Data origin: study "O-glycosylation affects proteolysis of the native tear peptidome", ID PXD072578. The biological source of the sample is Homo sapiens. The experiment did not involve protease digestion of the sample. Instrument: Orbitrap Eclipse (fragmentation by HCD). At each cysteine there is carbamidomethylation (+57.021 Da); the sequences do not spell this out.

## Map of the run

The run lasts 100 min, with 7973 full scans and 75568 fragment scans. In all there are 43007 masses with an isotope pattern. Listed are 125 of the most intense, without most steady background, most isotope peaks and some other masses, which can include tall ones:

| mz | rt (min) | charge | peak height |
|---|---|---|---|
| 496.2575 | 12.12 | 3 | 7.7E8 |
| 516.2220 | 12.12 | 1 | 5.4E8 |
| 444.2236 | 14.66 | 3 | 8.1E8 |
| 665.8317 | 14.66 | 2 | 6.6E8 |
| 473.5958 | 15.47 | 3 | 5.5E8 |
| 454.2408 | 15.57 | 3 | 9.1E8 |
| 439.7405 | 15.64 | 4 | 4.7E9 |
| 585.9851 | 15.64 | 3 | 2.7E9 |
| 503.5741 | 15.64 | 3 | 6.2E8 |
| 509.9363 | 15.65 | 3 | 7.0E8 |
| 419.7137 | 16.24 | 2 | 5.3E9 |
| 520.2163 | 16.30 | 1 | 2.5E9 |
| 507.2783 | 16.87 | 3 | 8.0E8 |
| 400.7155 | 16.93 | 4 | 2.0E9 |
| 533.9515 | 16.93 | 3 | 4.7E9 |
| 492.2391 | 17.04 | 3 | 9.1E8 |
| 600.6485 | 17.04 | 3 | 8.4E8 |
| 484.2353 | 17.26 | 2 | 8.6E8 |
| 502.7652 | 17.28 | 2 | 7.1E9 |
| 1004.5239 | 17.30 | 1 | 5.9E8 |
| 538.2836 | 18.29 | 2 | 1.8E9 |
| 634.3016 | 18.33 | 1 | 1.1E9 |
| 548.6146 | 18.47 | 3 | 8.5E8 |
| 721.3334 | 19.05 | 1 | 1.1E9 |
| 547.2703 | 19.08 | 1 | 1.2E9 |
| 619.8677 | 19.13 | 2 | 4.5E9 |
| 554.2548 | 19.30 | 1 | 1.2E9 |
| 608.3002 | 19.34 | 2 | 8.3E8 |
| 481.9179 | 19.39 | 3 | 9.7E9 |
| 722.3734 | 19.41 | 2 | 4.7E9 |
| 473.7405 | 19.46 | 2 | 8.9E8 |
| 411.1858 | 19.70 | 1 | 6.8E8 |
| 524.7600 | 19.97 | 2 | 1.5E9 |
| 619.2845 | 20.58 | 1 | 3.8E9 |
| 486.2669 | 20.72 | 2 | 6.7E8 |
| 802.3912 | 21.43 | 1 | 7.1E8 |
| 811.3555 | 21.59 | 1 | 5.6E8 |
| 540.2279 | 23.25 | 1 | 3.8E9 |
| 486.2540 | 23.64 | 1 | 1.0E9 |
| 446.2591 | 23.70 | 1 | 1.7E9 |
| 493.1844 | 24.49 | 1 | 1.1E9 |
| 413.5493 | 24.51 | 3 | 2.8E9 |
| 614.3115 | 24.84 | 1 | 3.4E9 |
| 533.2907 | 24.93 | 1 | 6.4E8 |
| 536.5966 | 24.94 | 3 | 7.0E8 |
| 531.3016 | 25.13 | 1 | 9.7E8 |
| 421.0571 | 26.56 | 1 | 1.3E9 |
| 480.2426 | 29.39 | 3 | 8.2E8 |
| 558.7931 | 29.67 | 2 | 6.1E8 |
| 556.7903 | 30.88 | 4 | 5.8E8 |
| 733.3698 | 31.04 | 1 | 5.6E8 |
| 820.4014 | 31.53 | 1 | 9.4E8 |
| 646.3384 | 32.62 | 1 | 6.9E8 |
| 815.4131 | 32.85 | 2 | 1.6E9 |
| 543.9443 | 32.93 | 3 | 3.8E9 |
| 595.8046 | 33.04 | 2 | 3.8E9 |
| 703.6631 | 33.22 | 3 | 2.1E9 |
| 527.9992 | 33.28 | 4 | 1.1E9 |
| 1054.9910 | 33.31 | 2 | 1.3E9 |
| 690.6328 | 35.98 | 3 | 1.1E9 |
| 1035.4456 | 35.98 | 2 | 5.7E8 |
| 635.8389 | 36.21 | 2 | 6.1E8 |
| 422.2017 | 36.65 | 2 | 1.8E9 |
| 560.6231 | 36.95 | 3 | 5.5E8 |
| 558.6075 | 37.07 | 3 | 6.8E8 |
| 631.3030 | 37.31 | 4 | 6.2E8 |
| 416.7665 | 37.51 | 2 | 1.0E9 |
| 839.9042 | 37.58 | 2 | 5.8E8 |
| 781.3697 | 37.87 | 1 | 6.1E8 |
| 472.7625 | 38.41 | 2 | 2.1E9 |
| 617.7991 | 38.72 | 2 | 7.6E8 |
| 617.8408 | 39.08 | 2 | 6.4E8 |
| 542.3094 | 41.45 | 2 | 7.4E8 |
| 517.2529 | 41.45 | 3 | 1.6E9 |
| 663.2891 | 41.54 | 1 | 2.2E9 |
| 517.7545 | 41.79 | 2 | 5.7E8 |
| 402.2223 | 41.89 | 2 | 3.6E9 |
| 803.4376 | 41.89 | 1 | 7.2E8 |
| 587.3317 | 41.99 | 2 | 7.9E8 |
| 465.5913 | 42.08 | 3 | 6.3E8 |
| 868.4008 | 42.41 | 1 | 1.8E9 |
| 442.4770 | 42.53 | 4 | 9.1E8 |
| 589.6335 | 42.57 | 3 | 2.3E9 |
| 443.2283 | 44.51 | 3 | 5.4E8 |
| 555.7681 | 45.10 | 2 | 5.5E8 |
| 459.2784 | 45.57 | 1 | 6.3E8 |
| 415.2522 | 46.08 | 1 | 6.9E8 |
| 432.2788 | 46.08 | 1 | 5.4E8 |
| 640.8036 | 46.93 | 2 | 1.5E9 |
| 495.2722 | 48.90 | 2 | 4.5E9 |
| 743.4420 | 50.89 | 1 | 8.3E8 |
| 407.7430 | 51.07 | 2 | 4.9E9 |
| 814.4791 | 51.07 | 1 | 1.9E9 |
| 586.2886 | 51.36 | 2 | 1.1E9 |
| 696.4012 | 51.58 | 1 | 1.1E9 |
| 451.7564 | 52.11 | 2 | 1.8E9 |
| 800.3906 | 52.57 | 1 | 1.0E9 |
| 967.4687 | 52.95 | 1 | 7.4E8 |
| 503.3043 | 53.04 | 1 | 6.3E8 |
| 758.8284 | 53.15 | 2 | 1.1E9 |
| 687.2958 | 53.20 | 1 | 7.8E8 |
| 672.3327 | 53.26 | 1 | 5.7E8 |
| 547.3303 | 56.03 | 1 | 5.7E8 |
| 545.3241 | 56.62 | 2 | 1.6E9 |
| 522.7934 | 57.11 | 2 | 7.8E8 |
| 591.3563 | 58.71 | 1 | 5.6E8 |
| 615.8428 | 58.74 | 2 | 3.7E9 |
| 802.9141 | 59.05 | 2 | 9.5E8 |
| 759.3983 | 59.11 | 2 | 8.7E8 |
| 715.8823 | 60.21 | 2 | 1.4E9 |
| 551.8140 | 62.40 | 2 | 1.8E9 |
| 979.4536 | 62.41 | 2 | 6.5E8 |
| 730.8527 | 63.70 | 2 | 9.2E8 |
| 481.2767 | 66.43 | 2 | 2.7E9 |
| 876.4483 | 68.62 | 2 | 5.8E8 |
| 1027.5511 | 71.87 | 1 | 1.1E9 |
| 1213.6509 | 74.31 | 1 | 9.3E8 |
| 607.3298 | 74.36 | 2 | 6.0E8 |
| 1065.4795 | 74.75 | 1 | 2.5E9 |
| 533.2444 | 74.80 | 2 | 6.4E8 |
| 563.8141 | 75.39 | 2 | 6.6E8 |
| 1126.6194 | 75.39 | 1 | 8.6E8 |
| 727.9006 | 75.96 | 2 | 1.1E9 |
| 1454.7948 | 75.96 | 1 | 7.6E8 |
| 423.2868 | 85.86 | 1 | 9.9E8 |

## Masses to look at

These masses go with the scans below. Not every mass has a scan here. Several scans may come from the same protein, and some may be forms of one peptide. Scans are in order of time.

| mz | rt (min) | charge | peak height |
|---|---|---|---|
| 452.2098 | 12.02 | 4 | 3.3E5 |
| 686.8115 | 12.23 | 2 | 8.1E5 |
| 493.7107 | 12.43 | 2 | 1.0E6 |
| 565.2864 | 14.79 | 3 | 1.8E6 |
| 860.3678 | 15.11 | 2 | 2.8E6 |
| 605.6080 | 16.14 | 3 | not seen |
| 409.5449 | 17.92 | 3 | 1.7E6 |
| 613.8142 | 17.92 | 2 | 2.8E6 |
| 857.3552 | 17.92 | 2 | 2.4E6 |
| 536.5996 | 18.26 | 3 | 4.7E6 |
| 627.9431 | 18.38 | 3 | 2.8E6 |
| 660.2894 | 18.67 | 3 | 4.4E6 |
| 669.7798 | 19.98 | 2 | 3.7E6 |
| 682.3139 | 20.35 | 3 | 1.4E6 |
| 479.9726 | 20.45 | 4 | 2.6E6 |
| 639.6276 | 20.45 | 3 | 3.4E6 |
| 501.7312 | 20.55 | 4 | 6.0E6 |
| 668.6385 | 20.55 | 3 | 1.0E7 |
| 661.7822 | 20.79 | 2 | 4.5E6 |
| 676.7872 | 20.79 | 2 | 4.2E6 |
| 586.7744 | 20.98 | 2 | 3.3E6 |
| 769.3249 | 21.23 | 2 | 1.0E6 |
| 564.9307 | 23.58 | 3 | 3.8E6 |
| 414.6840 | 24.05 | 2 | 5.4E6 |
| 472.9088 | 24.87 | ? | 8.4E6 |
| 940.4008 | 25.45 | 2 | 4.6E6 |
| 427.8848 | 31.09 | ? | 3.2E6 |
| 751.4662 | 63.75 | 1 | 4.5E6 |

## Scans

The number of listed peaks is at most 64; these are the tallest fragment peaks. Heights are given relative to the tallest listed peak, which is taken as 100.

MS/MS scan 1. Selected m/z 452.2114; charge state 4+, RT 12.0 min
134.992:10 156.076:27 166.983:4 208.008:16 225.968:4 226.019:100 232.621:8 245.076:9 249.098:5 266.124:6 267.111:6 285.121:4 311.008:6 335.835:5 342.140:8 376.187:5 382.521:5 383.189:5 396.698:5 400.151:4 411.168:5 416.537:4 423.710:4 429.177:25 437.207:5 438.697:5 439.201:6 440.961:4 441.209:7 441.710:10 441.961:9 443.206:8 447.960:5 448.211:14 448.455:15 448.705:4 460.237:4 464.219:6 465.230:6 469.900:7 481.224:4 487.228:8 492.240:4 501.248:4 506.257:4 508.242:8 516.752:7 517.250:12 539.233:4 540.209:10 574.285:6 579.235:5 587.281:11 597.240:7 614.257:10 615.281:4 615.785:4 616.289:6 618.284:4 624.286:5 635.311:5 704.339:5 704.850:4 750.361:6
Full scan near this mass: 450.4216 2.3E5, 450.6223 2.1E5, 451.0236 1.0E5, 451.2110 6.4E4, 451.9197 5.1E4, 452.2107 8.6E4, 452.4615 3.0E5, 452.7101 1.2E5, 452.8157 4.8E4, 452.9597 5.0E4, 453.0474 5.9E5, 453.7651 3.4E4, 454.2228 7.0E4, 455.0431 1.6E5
Assignment: [-17.0265]-QSRHGSRHPRSHHED [0.90]
From: Filaggrin (FLG, P20930), a common contaminant
Ion assignments:
- 245.076: y2-H2O
- 465.230: b8(2+)
- 266.124: b5-H2O(2+)
- 439.201: y7(2+)
- 447.960: precursor-NH3(4+)
- 396.698: b7(2+)
- 635.311: b11(2+)
- 400.151: y3
- 492.240: b4
- 618.284: b6-H2O

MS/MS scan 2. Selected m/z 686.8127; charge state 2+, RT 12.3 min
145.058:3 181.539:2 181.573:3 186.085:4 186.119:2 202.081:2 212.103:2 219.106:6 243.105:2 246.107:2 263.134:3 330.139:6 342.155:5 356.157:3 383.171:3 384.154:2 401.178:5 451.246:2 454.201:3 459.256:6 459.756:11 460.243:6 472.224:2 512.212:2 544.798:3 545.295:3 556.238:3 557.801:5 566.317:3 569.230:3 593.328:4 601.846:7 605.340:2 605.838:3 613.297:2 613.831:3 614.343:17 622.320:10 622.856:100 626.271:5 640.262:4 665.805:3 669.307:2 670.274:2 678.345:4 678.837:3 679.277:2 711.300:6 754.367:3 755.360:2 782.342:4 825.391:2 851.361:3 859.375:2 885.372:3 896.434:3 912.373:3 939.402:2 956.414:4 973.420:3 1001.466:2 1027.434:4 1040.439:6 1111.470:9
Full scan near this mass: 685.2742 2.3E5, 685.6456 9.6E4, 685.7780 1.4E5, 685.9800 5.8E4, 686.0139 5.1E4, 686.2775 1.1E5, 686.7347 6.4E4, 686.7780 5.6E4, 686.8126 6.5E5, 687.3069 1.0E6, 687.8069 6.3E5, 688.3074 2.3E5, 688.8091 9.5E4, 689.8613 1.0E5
Assignment: SGGQAASSHEQARS [0.90]
From: Filaggrin (FLG, P20930), a common contaminant
Ion assignments:
- 1111.470: b12
- 330.139: b4
- 1040.439: b11
- 401.178: b5
- 145.058: b2
- 556.238: b12(2+)
- 383.171: b5-H2O
- 912.373: b10
- 454.201: b6-H2O
- 384.154: b5-NH3
- 202.081: b3
- 512.212: b11-NH3(2+)

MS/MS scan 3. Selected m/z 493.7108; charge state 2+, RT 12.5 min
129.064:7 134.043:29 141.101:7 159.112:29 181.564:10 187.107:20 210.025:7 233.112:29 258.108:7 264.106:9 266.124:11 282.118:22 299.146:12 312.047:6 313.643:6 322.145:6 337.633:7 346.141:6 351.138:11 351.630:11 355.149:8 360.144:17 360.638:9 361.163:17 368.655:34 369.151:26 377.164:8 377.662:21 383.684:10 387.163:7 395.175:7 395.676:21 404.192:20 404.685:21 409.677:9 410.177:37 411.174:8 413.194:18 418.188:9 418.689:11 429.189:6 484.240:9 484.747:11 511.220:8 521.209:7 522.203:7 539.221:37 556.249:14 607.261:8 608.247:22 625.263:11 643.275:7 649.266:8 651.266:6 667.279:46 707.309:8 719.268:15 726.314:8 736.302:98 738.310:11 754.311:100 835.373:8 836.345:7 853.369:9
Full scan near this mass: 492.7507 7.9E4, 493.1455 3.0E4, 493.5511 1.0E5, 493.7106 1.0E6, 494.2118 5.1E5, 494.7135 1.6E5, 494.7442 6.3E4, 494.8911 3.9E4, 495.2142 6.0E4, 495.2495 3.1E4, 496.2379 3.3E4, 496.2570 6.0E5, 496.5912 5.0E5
Assignment: GSHQEQSVD [0.99]
From: Filaggrin (FLG, P20930), a common contaminant
Ion assignments:
- 754.311: b7
- 736.302: b7-H2O
- 667.279: b6
- 539.221: b5
- 410.177: b4
- 368.655: b7-H2O(2+)
- 159.112: int. SV-CO
- 134.043: y1
- 233.112: y2
- 369.151: b7-NH3(2+)
- 282.118: b3
- 377.662: b7(2+)
- 187.107: int. SV
- 266.124: int. HQ
- 853.369: b8
- 264.106: b3-H2O
- 418.188: b8-H2O(2+)
- 835.373: b8-H2O
- 726.314: a7
- 649.266: b6-H2O
- 836.345: b8-NH3
- 258.108: int. QE
- 521.209: b5-H2O

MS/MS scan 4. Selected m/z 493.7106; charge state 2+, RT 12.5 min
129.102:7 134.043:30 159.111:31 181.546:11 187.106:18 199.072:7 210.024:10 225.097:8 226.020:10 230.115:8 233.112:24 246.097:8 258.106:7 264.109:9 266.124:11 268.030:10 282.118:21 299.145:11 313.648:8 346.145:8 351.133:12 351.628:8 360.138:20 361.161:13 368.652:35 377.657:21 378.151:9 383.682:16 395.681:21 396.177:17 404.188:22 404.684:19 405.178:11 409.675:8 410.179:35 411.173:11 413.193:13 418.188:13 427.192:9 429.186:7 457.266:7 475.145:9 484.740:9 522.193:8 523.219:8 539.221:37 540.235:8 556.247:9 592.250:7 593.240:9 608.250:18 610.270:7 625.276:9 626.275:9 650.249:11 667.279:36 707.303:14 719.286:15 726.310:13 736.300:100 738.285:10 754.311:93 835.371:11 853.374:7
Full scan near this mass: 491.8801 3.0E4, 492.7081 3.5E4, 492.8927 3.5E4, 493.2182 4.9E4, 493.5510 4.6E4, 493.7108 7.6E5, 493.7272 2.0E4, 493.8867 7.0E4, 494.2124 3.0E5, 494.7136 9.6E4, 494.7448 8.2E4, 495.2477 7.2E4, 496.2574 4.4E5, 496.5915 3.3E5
Same precursor as scan 3 and at about the same time. The peaks in common include that scan's b4, b5, b6, b7, b7(2+), b8, y1 and y2.
Assignment: GSHQEQSVD [0.99]
From: Filaggrin (FLG, P20930), a common contaminant
Ion assignments:
- 736.300: b7-H2O
- 754.311: b7
- 539.221: b5
- 667.279: b6
- 368.652: b7-H2O(2+)
- 410.179: b4
- 159.111: int. SV-CO
- 134.043: y1
- 233.112: y2
- 377.657: b7(2+)
- 282.118: b3
- 187.106: int. SV
- 418.188: b8-H2O(2+)
- 726.310: a7
- 835.371: b8-H2O
- 266.124: int. HQ
- 650.249: b6-NH3
- 427.192: b8(2+)
- 264.109: b3-H2O
- 225.097: int. SH
- 522.193: b5-NH3
- 230.115: int. QE-CO
- 853.374: b8
- 258.106: int. QE

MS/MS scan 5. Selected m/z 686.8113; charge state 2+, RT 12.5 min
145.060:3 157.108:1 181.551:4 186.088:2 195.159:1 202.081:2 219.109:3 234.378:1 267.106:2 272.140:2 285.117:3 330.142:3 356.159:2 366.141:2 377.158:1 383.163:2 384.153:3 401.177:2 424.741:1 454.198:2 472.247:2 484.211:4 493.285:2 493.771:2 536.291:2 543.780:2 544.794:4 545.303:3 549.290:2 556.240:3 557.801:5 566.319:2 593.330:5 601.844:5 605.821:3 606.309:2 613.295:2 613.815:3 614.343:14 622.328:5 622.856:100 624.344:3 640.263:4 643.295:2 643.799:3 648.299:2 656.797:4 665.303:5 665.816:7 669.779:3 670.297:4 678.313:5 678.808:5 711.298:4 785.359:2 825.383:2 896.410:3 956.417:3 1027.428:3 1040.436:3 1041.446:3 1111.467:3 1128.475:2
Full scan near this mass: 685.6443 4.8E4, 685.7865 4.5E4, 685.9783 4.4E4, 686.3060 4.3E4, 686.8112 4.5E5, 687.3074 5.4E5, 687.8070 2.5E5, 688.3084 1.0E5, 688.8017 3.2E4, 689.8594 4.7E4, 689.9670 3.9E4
Same precursor as scan 2 and at about the same time. Recurring here: scan 2's b2, b3, b4, b5, b11, b12 and b12(2+).
Assignment: SGGQAASSHEQARS [0.90]
From: Filaggrin (FLG, P20930), a common contaminant
Ion assignments:
- 556.240: b12(2+)
- 1111.467: b12
- 330.142: b4
- 1041.446: b11 isotope
- 384.153: b5-NH3
- 145.060: b2
- 1040.436: b11
- 401.177: b5
- 202.081: b3
- 643.295: y13(2+)
- 383.163: b5-H2O
- 454.198: b6-H2O

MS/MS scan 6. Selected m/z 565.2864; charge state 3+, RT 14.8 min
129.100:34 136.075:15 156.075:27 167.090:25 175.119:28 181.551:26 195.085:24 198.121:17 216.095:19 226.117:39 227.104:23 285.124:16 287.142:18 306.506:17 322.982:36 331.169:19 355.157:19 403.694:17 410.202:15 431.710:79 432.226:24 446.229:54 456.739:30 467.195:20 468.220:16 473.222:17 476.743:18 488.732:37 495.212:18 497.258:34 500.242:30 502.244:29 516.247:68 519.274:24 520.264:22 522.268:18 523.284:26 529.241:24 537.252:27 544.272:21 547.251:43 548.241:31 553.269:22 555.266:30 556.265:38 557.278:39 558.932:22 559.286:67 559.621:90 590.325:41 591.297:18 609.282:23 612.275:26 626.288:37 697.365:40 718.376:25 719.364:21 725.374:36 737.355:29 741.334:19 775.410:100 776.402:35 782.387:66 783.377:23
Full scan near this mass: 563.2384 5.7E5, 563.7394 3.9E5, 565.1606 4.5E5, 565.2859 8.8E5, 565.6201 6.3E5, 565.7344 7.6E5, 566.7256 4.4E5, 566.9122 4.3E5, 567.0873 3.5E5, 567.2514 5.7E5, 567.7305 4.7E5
Assignment: SSRHSGIGHGQASSAVR [0.99]
From: Filaggrin (FLG, P20930), a common contaminant
Ion assignments:
- 775.410: y8
- 559.621: precursor-NH3(3+)
- 559.286: precursor-H2O(3+)
- 782.387: b8
- 590.325: y6
- 488.732: b10(2+)
- 725.374: b7
- 456.739: y9(2+)
- 555.266: b5
- 175.119: y1
- 537.252: b5-H2O
- 612.275: b6
- 718.376: y7
- 331.169: b3

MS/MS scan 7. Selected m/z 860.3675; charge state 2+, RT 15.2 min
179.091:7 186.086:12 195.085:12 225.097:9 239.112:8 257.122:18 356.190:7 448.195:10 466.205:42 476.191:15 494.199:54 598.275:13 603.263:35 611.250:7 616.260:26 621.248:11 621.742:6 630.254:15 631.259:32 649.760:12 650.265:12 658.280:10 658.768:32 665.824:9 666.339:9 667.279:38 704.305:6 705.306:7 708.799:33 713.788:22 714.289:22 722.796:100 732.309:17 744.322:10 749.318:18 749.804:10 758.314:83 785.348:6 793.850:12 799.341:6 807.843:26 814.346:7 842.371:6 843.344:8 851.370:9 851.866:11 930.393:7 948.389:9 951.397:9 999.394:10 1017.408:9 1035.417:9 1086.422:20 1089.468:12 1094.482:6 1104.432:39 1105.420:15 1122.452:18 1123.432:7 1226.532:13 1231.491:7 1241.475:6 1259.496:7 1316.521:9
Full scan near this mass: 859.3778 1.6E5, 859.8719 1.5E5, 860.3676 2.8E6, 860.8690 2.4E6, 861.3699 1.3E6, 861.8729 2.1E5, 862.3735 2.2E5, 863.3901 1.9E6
Assignment: [-17.0265]-QSGTHHTESSSHGQAVS [0.99]
From: Filaggrin (FLG, P20930), a common contaminant
Ion assignments:
- 722.796: b14(2+)
- 758.314: b15(2+)
- 494.199: b5
- 466.205: a5
- 1104.432: b11-H2O
- 603.263: a6
- 631.259: b6
- 658.768: b13(2+)
- 807.843: b16(2+)
- 714.289: b7-H2O
- 713.788: b14-H2O(2+)
- 1122.452: b11
- 749.318: b15-H2O(2+)
- 257.122: int. GQA
- 732.309: b7
- 630.254: b12(2+)
- 476.191: b5-H2O
- 1105.420: b11-NH3
- 1226.532: y12
- 1089.468: y11
- 650.265: b13-NH3(2+)
- 186.086: int. GQ
- 649.760: b13-H2O(2+)
- 851.866: precursor-NH3(2+)
- 621.248: b12-H2O(2+)
- 749.804: b15-NH3(2+)
- 225.097: int. SH
- 1316.521: b13
- 948.389: b9
- 1017.408: b10-H2O
- 1035.417: b10
- 851.370: precursor-H2O(2+)
- 239.112: int. TH
- 843.344: b8-H2O
- 356.190: int. GQAV
- 1259.496: b12
- 842.371: y9-NH3
- 621.742: b12-NH3(2+)
- 1241.475: b12-H2O
- 799.341: b16-NH3(2+)

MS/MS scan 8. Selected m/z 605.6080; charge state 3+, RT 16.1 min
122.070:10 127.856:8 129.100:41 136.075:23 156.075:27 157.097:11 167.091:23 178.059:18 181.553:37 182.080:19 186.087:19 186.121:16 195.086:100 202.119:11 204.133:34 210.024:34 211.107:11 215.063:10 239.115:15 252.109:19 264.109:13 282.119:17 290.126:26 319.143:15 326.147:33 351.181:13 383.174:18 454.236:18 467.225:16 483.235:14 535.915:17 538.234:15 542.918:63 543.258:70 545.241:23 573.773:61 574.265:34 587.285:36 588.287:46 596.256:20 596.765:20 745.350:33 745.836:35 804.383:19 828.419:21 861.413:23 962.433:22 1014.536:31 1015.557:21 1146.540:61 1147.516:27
Assignment: STHGQSAPSTGGRQGSHY [0.90]
From: Filaggrin (FLG, P20930), a common contaminant
Ion assignments:
- 1146.540: y11
- 573.773: y11(2+)
- 326.147: b3
- 745.350: y15(2+)
- 861.413: y8
- 136.075: imm. Y
- 962.433: y9
- 804.383: y7
- 182.080: y1
- 383.174: b4
- 319.143: y2

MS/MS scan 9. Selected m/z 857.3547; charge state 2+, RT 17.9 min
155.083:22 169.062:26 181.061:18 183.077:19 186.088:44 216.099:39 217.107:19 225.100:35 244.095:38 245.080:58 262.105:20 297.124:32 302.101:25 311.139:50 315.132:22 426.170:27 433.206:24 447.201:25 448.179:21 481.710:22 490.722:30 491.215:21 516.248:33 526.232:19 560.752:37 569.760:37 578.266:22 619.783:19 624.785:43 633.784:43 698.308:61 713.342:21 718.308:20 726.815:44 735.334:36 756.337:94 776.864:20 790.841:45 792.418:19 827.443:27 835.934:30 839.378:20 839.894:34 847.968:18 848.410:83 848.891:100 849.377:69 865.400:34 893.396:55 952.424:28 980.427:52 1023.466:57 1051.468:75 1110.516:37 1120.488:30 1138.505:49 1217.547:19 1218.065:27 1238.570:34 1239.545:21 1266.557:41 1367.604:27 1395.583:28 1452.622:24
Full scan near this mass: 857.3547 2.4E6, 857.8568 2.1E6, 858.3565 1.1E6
Assignment: [-17.0265]-QAQDSSRHSASQEGQD [0.99]
From: Filaggrin (FLG, P20930), a common contaminant
Ion assignments:
- 756.337: b7
- 1051.468: b10
- 698.308: b13(2+)
- 245.080: y2-NH3
- 1023.466: a10
- 893.396: b8
- 980.427: b9
- 311.139: b3
- 1138.505: b11
- 790.841: b15(2+)
- 186.088: int. GQ
- 726.815: b14(2+)
- 633.784: b12(2+)
- 624.785: b12-H2O(2+)
- 1266.557: b12
- 216.099: int. SQ
- 244.095: y2-H2O
- 569.760: b11(2+)
- 560.752: b11-H2O(2+)
- 225.100: int. HS
- 865.400: a8
- 1238.570: a12
- 490.722: b9(2+)
- 1120.488: b11-H2O
- 1395.583: b13
- 426.170: b4
- 1367.604: a13
- 302.101: y3-NH3
- 447.201: b8(2+)
- 1452.622: b14
- 155.083: a2
- 315.132: int. AQD
- 481.710: b9-H2O(2+)
- 448.179: y4
- 262.105: y2
- 718.308: b14-NH3(2+)
- 183.077: b2
- 526.232: b10(2+)

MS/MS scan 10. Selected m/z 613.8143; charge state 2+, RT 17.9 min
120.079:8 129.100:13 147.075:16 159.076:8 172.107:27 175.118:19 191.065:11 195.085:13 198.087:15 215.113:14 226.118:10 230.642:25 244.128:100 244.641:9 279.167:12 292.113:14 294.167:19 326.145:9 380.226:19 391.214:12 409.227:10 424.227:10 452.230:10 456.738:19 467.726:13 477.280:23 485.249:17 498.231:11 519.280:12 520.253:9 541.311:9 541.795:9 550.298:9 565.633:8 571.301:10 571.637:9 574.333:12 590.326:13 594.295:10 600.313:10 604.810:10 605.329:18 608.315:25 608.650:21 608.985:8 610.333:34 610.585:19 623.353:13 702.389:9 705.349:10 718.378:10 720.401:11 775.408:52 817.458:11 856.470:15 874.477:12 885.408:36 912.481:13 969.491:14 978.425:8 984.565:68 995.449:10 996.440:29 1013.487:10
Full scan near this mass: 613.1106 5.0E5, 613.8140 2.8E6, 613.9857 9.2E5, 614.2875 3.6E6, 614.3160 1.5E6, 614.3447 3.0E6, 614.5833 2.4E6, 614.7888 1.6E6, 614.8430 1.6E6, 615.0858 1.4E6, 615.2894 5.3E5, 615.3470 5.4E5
Compared with scan 6, the neutral mass is about 467.22 Da lighter. The peaks in common include scan 6's y1, y6, y7, y8 and y9(2+).
Assignment: SGIGHGQASSAVR [0.99]
From: Filaggrin (FLG, P20930), a common contaminant
Ion assignments:
- 775.408: y8
- 456.738: y9(2+)
- 175.118: y1
- 485.249: y10(2+)
- 969.491: y10
- 912.481: y9
- 590.326: y6
- 519.280: y5
- 452.230: b5
- 718.378: y7
- 604.810: precursor-H2O(2+)
- 541.795: y11(2+)
Another precursor seems to contribute: KPQGPPPPGKPQ (2+, m/z 614.34): y2 244.128, y6 623.353, y8 817.458, b9 856.470, y9 874.477, b10 984.565

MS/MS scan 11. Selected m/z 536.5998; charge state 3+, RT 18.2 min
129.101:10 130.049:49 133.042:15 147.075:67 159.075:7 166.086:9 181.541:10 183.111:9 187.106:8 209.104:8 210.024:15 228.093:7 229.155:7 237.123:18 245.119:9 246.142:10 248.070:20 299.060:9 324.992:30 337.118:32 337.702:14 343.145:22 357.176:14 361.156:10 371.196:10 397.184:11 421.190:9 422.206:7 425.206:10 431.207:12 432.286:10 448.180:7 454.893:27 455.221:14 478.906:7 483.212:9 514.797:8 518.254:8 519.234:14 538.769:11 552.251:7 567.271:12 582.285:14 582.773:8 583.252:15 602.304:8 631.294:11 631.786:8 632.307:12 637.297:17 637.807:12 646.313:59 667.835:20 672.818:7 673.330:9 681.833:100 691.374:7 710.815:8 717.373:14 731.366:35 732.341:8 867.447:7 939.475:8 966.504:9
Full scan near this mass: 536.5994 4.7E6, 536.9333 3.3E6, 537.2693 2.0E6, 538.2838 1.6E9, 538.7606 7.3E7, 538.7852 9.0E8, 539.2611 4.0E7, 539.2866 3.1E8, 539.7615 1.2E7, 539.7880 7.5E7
Assignment: ASTHADISRHSQAVQ [0.99]
From: Filaggrin (FLG, P20930), a common contaminant
Ion assignments:
- 681.833: b13(2+)
- 147.075: y1
- 646.313: b12(2+)
- 130.049: y1-NH3
- 731.366: b14(2+)
- 637.297: b12-H2O(2+)
- 583.252: b6
- 582.285: b11(2+)
- 637.807: b12-NH3(2+)
- 397.184: b4
- 538.769: b10(2+)
- 246.142: y2
- 939.475: b9
- 209.104: int. HA
- 672.818: b13-H2O(2+)
- 159.075: b2

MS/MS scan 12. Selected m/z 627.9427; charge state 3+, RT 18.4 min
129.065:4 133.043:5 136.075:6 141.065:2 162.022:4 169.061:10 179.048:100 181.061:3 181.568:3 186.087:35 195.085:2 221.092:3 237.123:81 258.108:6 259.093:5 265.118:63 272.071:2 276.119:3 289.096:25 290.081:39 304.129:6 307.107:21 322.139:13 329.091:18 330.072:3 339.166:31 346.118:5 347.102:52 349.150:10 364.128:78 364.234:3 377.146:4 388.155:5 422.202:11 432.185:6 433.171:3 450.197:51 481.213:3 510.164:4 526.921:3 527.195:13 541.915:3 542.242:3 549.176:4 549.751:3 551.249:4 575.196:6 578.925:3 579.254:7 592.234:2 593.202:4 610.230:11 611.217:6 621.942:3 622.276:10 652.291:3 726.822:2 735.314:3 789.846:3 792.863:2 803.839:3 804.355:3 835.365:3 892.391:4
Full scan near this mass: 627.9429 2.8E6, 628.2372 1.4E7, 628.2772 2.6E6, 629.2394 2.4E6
Assignment: [-17.0265]-QSVSGHGQAGPHQQSHQE [0.90]
From: Filaggrin (FLG, P20930), a common contaminant
Ion assignments:
- 622.276: precursor-NH3(3+)
- 579.254: b6
- 258.108: y2-H2O
- 259.093: y2-NH3
- 892.391: b10
- 551.249: y10-NH3(2+)
- 652.291: y12(2+)
- 276.119: y2
- 181.061: b2-H2O
- 621.942: precursor-H2O(3+)
- 835.365: b9
- 726.822: b15-NH3(2+)

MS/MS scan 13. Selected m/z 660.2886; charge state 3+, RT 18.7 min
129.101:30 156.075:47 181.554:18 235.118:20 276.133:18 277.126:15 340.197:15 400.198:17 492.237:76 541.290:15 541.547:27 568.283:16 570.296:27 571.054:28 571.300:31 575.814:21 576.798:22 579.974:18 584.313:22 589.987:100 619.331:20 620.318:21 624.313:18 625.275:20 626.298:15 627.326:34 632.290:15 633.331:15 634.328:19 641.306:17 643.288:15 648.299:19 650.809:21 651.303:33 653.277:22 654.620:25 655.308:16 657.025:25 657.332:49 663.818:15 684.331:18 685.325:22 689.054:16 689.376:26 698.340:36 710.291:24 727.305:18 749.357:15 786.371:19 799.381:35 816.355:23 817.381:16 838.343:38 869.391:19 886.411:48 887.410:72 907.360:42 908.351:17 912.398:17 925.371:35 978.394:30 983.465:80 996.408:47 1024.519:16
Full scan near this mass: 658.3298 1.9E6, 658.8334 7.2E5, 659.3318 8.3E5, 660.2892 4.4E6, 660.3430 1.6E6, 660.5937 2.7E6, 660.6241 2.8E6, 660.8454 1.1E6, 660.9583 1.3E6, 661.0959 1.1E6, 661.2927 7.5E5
Assignment: [-17.0265]-QSESTHGQSAPSTGGRQGSH [0.90]
From: Filaggrin (FLG, P20930), a common contaminant
Ion assignments:
- 983.465: y10
- 492.237: y10(2+)
- 886.411: y9
- 156.075: y1
- 996.408: b10
- 907.360: b9-H2O
- 838.343: b8
- 698.340: y7
- 925.371: b9
- 799.381: y8
- 978.394: b10-H2O
- 654.620: precursor-NH3(3+)
- 869.391: y9-NH3
- 641.306: y6
- 908.351: b9-NH3
- 912.398: b19(2+)
- 400.198: y8(2+)
- 817.381: y17-H2O(2+)
- 655.308: y14-NH3(2+)
- 626.298: y13-H2O(2+)
- 663.818: y14(2+)

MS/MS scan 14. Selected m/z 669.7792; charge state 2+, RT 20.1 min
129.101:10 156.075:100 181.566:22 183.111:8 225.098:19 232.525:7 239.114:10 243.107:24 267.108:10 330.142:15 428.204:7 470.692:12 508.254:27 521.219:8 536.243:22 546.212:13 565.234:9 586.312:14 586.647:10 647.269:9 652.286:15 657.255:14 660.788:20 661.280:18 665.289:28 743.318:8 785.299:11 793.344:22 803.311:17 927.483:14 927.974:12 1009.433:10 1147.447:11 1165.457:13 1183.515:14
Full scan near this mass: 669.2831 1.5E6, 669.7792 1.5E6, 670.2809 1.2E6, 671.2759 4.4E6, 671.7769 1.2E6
Assignment: [-17.0265]-QVSTHEQSESSH [0.99]
From: Filaggrin (FLG, P20930), a common contaminant
Ion assignments:
- 156.075: y1
- 665.289: b6
- 243.107: y2
- 536.243: b5
- 793.344: b7
- 660.788: precursor-H2O(2+)
- 225.098: y2-H2O
- 661.280: precursor-NH3(2+)
- 803.311: y7
- 330.142: y3
- 657.255: y6-NH3
- 546.212: y5
- 1165.457: b11-H2O
- 470.692: y8(2+)
- 785.299: y7-H2O
- 1009.433: b9
- 267.108: int. HE
- 239.114: int. TH
- 647.269: b6-H2O
- 183.111: a2
- 521.219: y9(2+)

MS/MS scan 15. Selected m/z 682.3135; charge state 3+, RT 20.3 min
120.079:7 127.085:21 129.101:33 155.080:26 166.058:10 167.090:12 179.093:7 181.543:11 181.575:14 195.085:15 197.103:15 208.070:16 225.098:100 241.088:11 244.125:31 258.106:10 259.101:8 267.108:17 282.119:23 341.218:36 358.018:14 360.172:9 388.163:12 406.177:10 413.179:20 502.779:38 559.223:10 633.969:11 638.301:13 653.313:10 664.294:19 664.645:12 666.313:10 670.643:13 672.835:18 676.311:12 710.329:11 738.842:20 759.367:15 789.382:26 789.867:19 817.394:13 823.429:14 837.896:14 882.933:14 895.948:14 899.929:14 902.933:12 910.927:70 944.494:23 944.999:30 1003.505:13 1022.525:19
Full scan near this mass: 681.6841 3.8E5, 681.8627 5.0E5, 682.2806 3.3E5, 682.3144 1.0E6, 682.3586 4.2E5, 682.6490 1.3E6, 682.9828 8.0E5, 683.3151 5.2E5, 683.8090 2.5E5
Assignment: SHGWTGPSTGVRQGSHHEQ [0.90]
From: Filaggrin (FLG, P20930), a common contaminant
Ion assignments:
- 225.098: b2
- 910.927: y17(2+)
- 789.382: y15(2+)
- 282.119: b3
- 413.179: y3
- 738.842: y14(2+)
- 267.108: y4-NH3(2+)
- 197.103: a2
- 676.311: precursor-H2O(3+)
- 710.329: y13(2+)
- 258.106: y2-H2O
- 653.313: y12-NH3(2+)

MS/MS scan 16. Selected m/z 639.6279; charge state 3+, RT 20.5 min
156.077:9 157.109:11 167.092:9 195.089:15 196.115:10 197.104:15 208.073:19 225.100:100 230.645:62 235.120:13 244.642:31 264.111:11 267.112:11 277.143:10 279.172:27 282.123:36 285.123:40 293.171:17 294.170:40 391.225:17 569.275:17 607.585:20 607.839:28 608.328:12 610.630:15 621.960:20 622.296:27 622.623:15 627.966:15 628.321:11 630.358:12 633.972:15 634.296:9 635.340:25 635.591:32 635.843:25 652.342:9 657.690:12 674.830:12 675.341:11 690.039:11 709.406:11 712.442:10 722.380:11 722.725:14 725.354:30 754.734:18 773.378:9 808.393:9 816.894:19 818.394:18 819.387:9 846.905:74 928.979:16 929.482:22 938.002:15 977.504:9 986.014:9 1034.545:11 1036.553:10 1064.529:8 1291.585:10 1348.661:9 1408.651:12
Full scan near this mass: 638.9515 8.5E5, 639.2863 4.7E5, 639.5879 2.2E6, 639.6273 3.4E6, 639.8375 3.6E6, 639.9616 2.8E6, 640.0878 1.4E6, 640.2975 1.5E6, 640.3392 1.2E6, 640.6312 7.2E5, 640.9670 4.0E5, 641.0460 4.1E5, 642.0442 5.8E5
Against scan 15, this peptide measures about 128.06 Da lighter. Shared peaks include that scan's b2 and b3. Shifted by that mass, divided by the ion's charge: that scan's y3 to 285.123 (y2 here), y15(2+) to 725.354 (y14(2+) here), y17(2+) to 846.905 (y16(2+) here).
Assignment: SHGWTGPSTGVRQGSHHE [0.90]
From: Filaggrin (FLG, P20930), a common contaminant
Ion assignments:
- 225.100: b2
- 846.905: y16(2+)
- 285.123: y2
- 282.123: b3
- 725.354: y14(2+)
- 816.894: b16(2+)
- 818.394: y15(2+)
- 610.630: y17(3+)
- 197.104: a2
- 674.830: y13(2+)
- 267.112: y2-H2O
- 264.111: b3-H2O
- 1348.661: y13

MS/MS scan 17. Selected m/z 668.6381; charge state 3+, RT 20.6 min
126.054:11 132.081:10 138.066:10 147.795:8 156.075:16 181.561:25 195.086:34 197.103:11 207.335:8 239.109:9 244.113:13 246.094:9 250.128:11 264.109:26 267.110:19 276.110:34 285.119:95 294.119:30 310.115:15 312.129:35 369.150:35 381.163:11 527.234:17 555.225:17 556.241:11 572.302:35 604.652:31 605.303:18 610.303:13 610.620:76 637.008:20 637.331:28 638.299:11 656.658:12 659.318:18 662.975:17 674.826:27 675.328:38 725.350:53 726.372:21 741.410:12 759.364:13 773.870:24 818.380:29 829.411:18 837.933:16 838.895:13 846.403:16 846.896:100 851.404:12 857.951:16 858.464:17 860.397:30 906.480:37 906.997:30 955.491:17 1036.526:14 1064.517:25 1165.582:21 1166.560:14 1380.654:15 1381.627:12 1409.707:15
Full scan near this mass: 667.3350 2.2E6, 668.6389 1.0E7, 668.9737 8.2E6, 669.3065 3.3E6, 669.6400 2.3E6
Relative to scan 16, the neutral mass is about 87.03 Da heavier. Recurring here: that scan's y2, y13(2+), y14(2+), y15(2+), y16(2+) and y17(3+). Shifted by that mass, divided by the ion's charge: that scan's b2 to 312.129 (b3 here), b3 to 369.150 (b4 here), b16(2+) to 860.397 (b17(2+) here).
Assignment: SSHGWTGPSTGVRQGSHHE [0.90]
From: Filaggrin (FLG, P20930), a common contaminant
Ion assignments:
- 846.896: y16(2+)
- 285.119: y2
- 610.620: y17(3+)
- 725.350: y14(2+)
- 675.328: y13(2+) isotope
- 369.150: b4
- 312.129: b3
- 860.397: b17(2+)
- 294.119: b3-H2O
- 818.380: y15(2+)
- 674.826: y13(2+)
- 267.110: y2-H2O
- 555.225: b5
- 527.234: a5
- 851.404: b17-H2O(2+)
- 381.163: int. HGW

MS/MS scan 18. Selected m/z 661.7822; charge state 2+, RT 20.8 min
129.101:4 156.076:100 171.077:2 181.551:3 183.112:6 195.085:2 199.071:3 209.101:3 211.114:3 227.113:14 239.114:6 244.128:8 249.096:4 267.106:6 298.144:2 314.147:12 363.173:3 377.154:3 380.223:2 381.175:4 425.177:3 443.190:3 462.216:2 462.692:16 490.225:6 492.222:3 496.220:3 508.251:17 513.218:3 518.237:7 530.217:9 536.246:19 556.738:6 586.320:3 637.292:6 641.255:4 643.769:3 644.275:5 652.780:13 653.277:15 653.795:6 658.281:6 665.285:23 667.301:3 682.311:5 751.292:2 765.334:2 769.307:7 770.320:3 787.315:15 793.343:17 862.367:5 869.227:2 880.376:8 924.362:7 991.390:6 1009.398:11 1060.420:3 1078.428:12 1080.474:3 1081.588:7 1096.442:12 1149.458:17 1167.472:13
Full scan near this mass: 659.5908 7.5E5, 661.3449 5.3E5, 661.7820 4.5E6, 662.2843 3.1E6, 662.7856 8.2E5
Assignment: [-17.0265]-QVSTHEQSESAH [0.99]
From: Filaggrin (FLG, P20930), a common contaminant
Ion assignments:
- 156.076: y1
- 665.285: b6
- 536.246: b5
- 793.343: b7
- 1149.458: b11-H2O
- 508.251: a5
- 462.692: y8(2+)
- 787.315: y7
- 653.277: precursor-NH3(2+)
- 227.113: y2
- 652.780: precursor-H2O(2+)
- 1167.472: b11
- 1096.442: b10
- 314.147: y3
- 1078.428: b10-H2O
- 530.217: y5
- 880.376: b8
- 769.307: y7-H2O
- 924.362: y8
- 518.237: b5-H2O
- 637.292: a6
- 183.112: a2
- 658.281: y6
- 239.114: int. TH
- 267.106: int. HE
- 556.738: y10(2+)
- 862.367: b8-H2O
- 381.175: b4-H2O
- 249.096: int. HE-H2O
- 641.255: y6-NH3
- 443.190: y4
- 513.218: y9(2+)
- 209.101: y2-H2O
- 425.177: y4-H2O
- 298.144: b3

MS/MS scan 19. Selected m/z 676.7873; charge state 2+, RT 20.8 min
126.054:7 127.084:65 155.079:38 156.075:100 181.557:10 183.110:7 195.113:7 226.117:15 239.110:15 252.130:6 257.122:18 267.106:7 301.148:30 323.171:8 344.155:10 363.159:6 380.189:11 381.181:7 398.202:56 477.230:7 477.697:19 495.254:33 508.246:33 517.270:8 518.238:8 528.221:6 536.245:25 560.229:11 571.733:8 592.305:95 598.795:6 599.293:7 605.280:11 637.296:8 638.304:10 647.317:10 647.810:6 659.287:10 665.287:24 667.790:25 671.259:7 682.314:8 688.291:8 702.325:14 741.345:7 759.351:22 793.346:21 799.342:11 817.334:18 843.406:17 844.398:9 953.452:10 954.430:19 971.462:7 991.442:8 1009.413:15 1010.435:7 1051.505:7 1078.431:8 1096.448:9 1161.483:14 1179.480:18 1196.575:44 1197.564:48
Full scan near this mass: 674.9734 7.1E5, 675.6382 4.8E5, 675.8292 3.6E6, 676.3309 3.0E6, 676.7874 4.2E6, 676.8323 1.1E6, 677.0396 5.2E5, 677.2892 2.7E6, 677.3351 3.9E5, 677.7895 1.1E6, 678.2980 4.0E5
Assignment: [-17.0265]-QVSTHEQSESTH [0.99]
From: Filaggrin (FLG, P20930), a common contaminant
Ion assignments:
- 156.075: y1
- 536.245: b5
- 665.287: b6
- 793.346: b7
- 477.697: y8(2+)
- 817.334: y7
- 1179.480: b11-H2O
- 257.122: y2
- 239.110: y2-H2O
- 1009.413: b9
- 560.229: y5
- 344.155: y3
- 1096.448: b10
- 518.238: b5-H2O
- 571.733: y10(2+)
- 688.291: y6
- 637.296: a6
- 1078.431: b10-H2O
- 183.110: a2
- 671.259: y6-NH3
- 528.221: y9(2+)
Another precursor seems to contribute: GPPQQGGHPPPPQG (2+, m/z 675.83): b2 155.079, y3 301.148, b4 380.189, y4 398.202, y5 495.254, b5 508.246, y6 592.305, b8 759.351, y9 843.406, b10 953.452, y10 971.462, y12 1196.575

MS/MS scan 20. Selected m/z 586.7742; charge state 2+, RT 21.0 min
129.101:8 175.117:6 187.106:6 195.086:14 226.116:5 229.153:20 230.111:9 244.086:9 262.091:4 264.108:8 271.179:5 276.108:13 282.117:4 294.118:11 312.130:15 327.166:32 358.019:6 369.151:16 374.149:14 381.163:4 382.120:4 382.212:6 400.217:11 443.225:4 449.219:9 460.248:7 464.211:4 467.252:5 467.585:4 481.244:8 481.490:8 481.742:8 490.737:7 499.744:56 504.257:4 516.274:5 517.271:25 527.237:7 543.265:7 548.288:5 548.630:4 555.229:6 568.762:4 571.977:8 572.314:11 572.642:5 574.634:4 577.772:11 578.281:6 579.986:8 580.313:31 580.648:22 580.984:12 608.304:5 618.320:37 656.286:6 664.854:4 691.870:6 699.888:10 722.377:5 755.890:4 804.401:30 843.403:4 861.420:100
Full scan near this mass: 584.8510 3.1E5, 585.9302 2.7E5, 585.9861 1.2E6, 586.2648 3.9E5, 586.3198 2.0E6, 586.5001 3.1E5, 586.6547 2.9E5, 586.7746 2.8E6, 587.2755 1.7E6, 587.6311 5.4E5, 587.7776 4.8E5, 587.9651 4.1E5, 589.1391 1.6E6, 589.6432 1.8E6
Assignment: SSHGWTGPSTR [0.99]
From: Filaggrin (FLG, P20930), a common contaminant
Ion assignments:
- 861.420: y8
- 499.744: y9(2+)
- 618.320: y6
- 804.401: y7
- 517.271: y5
- 369.151: b4
- 312.130: b3
- 195.086: int. HG
- 577.772: precursor-H2O(2+)
- 294.118: b3-H2O
- 543.265: y10(2+)
- 490.737: y9-H2O(2+)
- 460.248: y4
- 527.237: a5
- 555.229: b5
- 175.117: y1
- 656.286: b6
- 843.403: y8-H2O
- 443.225: y4-NH3

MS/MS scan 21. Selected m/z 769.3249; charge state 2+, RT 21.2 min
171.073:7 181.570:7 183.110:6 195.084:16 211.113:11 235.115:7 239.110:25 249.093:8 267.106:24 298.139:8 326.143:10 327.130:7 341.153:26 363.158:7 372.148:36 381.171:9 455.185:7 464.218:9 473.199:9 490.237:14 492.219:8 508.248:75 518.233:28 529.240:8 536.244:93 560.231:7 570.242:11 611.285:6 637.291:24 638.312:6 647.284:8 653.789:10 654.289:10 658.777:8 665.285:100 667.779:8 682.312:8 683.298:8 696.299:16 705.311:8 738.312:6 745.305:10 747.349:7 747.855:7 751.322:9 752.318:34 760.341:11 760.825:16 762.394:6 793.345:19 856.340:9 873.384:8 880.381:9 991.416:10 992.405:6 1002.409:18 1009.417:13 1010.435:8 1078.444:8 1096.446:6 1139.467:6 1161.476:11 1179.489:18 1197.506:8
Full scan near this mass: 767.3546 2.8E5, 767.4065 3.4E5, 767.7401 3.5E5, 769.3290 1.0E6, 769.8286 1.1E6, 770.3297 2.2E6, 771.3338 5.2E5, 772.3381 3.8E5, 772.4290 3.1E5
Relative to scan 19, the neutral mass is about 185.08 Da heavier. Recurring here: scan 19's b5, b6, b7, b9 and b10. Shifted by that mass: scan 19's y1 to 341.153 (y3 here), y3 to 529.240 (y5 here), y5 to 745.305 (y7 here), y6 to 873.384 (y8 here), y7 to 1002.409 (y9 here).
Assignment: [-17.0265]-QVSTHEQSESTHGQ [0.99]
From: Filaggrin (FLG, P20930), a common contaminant
Ion assignments:
- 665.285: b6
- 536.244: b5
- 508.248: a5
- 518.233: b5-H2O
- 341.153: y3
- 637.291: a6
- 267.106: int. HE
- 793.345: b7
- 1002.409: y9
- 1179.489: b11-H2O
- 760.825: precursor-NH3(2+)
- 696.299: b13(2+)
- 1009.417: b9
- 570.242: y10(2+)
- 745.305: y7
- 326.143: int. STH
- 991.416: b9-H2O
- 880.381: b8
- 381.171: b4-H2O
- 856.340: y8-NH3
- 1078.444: b10-H2O
- 529.240: y5
- 873.384: y8
- 647.284: b6-H2O
- 658.777: b12-H2O(2+)
- 1197.506: b11
- 705.311: y13-NH3(2+)
- 667.779: b12(2+)
- 298.139: b3
- 455.185: int. STHE
- 183.110: a2
- 992.405: b9-NH3
- 1096.446: b10
- 1139.467: y10

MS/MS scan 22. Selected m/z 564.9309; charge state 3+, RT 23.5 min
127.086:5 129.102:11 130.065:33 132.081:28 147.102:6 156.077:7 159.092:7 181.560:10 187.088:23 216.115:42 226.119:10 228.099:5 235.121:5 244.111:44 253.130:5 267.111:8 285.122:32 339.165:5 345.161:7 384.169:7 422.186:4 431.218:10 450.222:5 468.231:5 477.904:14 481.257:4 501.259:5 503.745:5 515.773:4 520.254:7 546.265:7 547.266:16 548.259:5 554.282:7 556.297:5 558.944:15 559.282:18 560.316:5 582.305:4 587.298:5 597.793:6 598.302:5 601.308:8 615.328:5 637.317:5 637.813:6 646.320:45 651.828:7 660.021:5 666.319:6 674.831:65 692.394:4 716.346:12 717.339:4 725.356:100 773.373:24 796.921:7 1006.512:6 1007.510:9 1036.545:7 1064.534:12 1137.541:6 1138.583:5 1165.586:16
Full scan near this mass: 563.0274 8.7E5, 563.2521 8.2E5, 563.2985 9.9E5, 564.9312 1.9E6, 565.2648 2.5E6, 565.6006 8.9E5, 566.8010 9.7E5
Against scan 16, the neutral mass is about 224.09 Da lighter. The peaks in common include scan 16's y2, y13(2+) and y14(2+).
Assignment: GWTGPSTGVRQGSHHE [0.99]
From: Filaggrin (FLG, P20930), a common contaminant
Ion assignments:
- 725.356: y14(2+)
- 674.831: y13(2+)
- 646.320: y12(2+)
- 244.111: b2
- 216.115: a2
- 285.122: y2
- 773.373: b15(2+)
- 559.282: precursor-H2O(3+) isotope
- 558.944: precursor-H2O(3+)
- 716.346: y14-H2O(2+)
- 267.111: y2-H2O
- 384.169: b4-H2O
- 345.161: b3
- 554.282: y10(2+)
- 159.092: imm. W
- 637.813: y12-NH3(2+)
- 597.793: y11(2+)
- 666.319: y13-NH3(2+)
- 450.222: y13(3+)
- 503.745: y9(2+)
- 637.317: y12-H2O(2+)
- 422.186: y3

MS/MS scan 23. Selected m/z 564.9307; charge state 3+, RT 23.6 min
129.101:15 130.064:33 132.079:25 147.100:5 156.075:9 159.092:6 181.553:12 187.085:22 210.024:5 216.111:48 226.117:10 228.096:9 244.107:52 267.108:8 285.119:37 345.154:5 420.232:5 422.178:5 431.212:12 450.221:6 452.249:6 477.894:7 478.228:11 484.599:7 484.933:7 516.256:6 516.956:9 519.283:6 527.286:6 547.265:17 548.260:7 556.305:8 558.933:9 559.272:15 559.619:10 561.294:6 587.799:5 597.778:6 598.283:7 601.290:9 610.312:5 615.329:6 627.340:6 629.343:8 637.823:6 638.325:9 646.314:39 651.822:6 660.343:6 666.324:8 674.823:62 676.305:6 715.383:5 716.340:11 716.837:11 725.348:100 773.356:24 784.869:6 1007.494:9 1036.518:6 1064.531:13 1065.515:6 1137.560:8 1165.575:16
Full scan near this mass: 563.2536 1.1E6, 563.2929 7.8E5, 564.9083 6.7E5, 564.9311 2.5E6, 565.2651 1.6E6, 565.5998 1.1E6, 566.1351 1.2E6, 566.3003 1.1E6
Same precursor as scan 22 and at about the same time. Recurring here: that scan's b3, b15(2+), y2, y3, y11(2+), y12(2+), y13(2+) and y14(2+).
Assignment: GWTGPSTGVRQGSHHE [0.90]
From: Filaggrin (FLG, P20930), a common contaminant
Ion assignments:
- 725.348: y14(2+)
- 674.823: y13(2+)
- 244.107: b2
- 216.111: a2
- 646.314: y12(2+)
- 285.119: y2
- 773.356: b15(2+)
- 559.272: precursor-H2O(3+) isotope
- 716.837: y14-NH3(2+)
- 716.340: y14-H2O(2+)
- 558.933: precursor-H2O(3+)
- 267.108: y2-H2O
- 598.283: y11(2+) isotope
- 597.778: y11(2+)
- 159.092: imm. W
- 422.178: y3
- 345.154: b3

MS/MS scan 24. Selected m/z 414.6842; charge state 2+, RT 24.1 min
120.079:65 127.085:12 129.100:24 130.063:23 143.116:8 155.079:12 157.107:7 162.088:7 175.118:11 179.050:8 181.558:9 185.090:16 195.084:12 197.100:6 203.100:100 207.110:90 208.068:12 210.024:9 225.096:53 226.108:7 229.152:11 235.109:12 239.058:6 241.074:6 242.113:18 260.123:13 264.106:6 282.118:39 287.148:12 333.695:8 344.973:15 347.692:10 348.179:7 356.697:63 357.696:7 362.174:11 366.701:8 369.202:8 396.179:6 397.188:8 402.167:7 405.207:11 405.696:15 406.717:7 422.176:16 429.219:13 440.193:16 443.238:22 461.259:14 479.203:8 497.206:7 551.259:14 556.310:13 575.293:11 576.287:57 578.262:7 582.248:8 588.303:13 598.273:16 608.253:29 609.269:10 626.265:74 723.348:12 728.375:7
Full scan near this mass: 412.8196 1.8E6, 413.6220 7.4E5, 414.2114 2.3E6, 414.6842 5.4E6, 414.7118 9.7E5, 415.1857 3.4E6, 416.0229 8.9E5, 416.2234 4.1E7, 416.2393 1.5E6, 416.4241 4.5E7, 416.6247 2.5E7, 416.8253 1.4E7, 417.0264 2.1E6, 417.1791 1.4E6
Assignment: SHGWTGPS [0.50]
From: Filaggrin (FLG, P20930), a common contaminant, if the peptide is right
Ion assignments:
- 203.100: y2
- 626.265: b6
- 225.096: b2
- 282.118: b3
- 608.253: b6-H2O
- 242.113: y3-H2O
- 598.273: a6
- 185.090: y2-H2O
- 260.123: y3
- 264.106: b3-H2O
- 197.100: a2

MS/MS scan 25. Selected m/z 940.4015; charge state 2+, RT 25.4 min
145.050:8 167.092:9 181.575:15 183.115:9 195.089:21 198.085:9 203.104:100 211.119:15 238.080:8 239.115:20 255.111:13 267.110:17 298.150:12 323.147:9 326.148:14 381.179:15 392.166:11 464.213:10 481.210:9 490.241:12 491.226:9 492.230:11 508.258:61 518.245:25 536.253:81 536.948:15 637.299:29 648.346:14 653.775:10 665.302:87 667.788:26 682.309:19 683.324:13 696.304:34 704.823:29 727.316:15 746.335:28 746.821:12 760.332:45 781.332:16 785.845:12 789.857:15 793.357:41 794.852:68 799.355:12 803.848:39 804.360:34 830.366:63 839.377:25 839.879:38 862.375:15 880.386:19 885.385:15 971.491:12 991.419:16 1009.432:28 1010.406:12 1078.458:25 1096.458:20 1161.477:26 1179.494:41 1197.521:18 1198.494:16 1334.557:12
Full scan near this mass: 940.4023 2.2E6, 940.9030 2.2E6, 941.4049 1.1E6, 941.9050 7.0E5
Relative to scan 21, this peptide measures about 342.15 Da heavier. The peaks in common include that scan's b5, b7, b8, b9, b10, b11, b12(2+) and b13(2+).
Assignment: [-17.0265]-QVSTHEQSESTHGQSAPS [0.99]
From: Filaggrin (FLG, P20930), a common contaminant
Ion assignments:
- 203.104: y2
- 665.302: b6
- 536.253: b5
- 794.852: b15-H2O(2+)
- 830.366: b16-H2O(2+)
- 508.258: a5
- 760.332: b14(2+)
- 793.357: b7
- 1179.494: b11-H2O
- 803.848: b15(2+)
- 839.879: b16(2+) isotope
- 696.304: b13(2+)
- 637.299: a6
- 1009.432: b9
- 667.788: b12(2+)
- 518.245: b5-H2O
- 839.377: b16(2+)
- 1078.458: b10-H2O
- 195.089: int. HG
- 239.115: int. TH
- 1096.458: b10
- 880.386: b8
- 1197.521: b11
- 267.110: int. HE
- 991.419: b9-H2O
- 1198.494: y12-NH3
- 381.179: b4-H2O
- 862.375: b8-H2O
- 211.119: int. TH-CO
- 326.148: int. STH
- 683.324: y7
- 1334.557: b12
- 183.115: a2
- 323.147: int. HGQ

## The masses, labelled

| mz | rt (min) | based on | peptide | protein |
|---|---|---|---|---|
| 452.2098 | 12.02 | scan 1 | [-17.0265]-QSRHGSRHPRSHHED | FLG, a contaminant |
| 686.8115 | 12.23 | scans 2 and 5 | SGGQAASSHEQARS | FLG, a contaminant |
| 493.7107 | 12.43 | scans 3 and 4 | GSHQEQSVD | FLG, a contaminant |
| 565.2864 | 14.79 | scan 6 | SSRHSGIGHGQASSAVR | FLG, a contaminant |
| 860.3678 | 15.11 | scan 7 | [-17.0265]-QSGTHHTESSSHGQAVS | FLG, a contaminant |
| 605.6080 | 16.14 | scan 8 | STHGQSAPSTGGRQGSHY | FLG, a contaminant |
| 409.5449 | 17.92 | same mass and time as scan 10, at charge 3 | SGIGHGQASSAVR | FLG, a contaminant |
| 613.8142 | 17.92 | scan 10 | SGIGHGQASSAVR | FLG, a contaminant |
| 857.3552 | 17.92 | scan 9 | [-17.0265]-QAQDSSRHSASQEGQD | FLG, a contaminant |
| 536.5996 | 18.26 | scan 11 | ASTHADISRHSQAVQ | FLG, a contaminant |
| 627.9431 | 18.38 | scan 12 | [-17.0265]-QSVSGHGQAGPHQQSHQE | FLG, a contaminant |
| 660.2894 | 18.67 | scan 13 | [-17.0265]-QSESTHGQSAPSTGGRQGSH | FLG, a contaminant |
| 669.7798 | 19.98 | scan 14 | [-17.0265]-QVSTHEQSESSH | FLG, a contaminant |
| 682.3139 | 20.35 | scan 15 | SHGWTGPSTGVRQGSHHEQ | FLG, a contaminant |
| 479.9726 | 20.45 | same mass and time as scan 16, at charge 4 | SHGWTGPSTGVRQGSHHE | FLG, a contaminant |
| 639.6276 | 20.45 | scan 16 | SHGWTGPSTGVRQGSHHE | FLG, a contaminant |
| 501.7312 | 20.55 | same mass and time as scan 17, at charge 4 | SSHGWTGPSTGVRQGSHHE | FLG, a contaminant |
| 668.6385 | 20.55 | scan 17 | SSHGWTGPSTGVRQGSHHE | FLG, a contaminant |
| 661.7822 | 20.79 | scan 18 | [-17.0265]-QVSTHEQSESAH | FLG, a contaminant |
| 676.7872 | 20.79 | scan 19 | [-17.0265]-QVSTHEQSESTH | FLG, a contaminant |
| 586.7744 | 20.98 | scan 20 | SSHGWTGPSTR | FLG, a contaminant |
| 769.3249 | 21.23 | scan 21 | [-17.0265]-QVSTHEQSESTHGQ | FLG, a contaminant |
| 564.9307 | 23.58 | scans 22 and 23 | GWTGPSTGVRQGSHHE | FLG, a contaminant |
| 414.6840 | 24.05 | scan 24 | SHGWTGPS (only a guess) | FLG, a contaminant, if the peptide is right |
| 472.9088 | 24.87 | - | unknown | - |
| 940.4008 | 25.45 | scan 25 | [-17.0265]-QVSTHEQSESTHGQSAPS | FLG, a contaminant |
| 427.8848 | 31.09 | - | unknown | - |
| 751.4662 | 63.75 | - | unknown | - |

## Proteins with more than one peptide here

- Scans 1, 2, 3, 4, 5, 6, 7, 8, 9, 10, 11, 12, 13, 14, 15, 16, 17, 18, 19, 20, 21, 22, 23 and 25: 21 peptides of Filaggrin (FLG, P20930), a common contaminant. These scans cover residues 805-824, 977-991, 1014-1027, 1120-1131, 1328-1344, 2016-2032, 2093-2119, 2121-2136, 2151-2159, 2741-2760, 2861-2875 and 3353-3370 of its 4061 residues. Scan 24 may belong here too.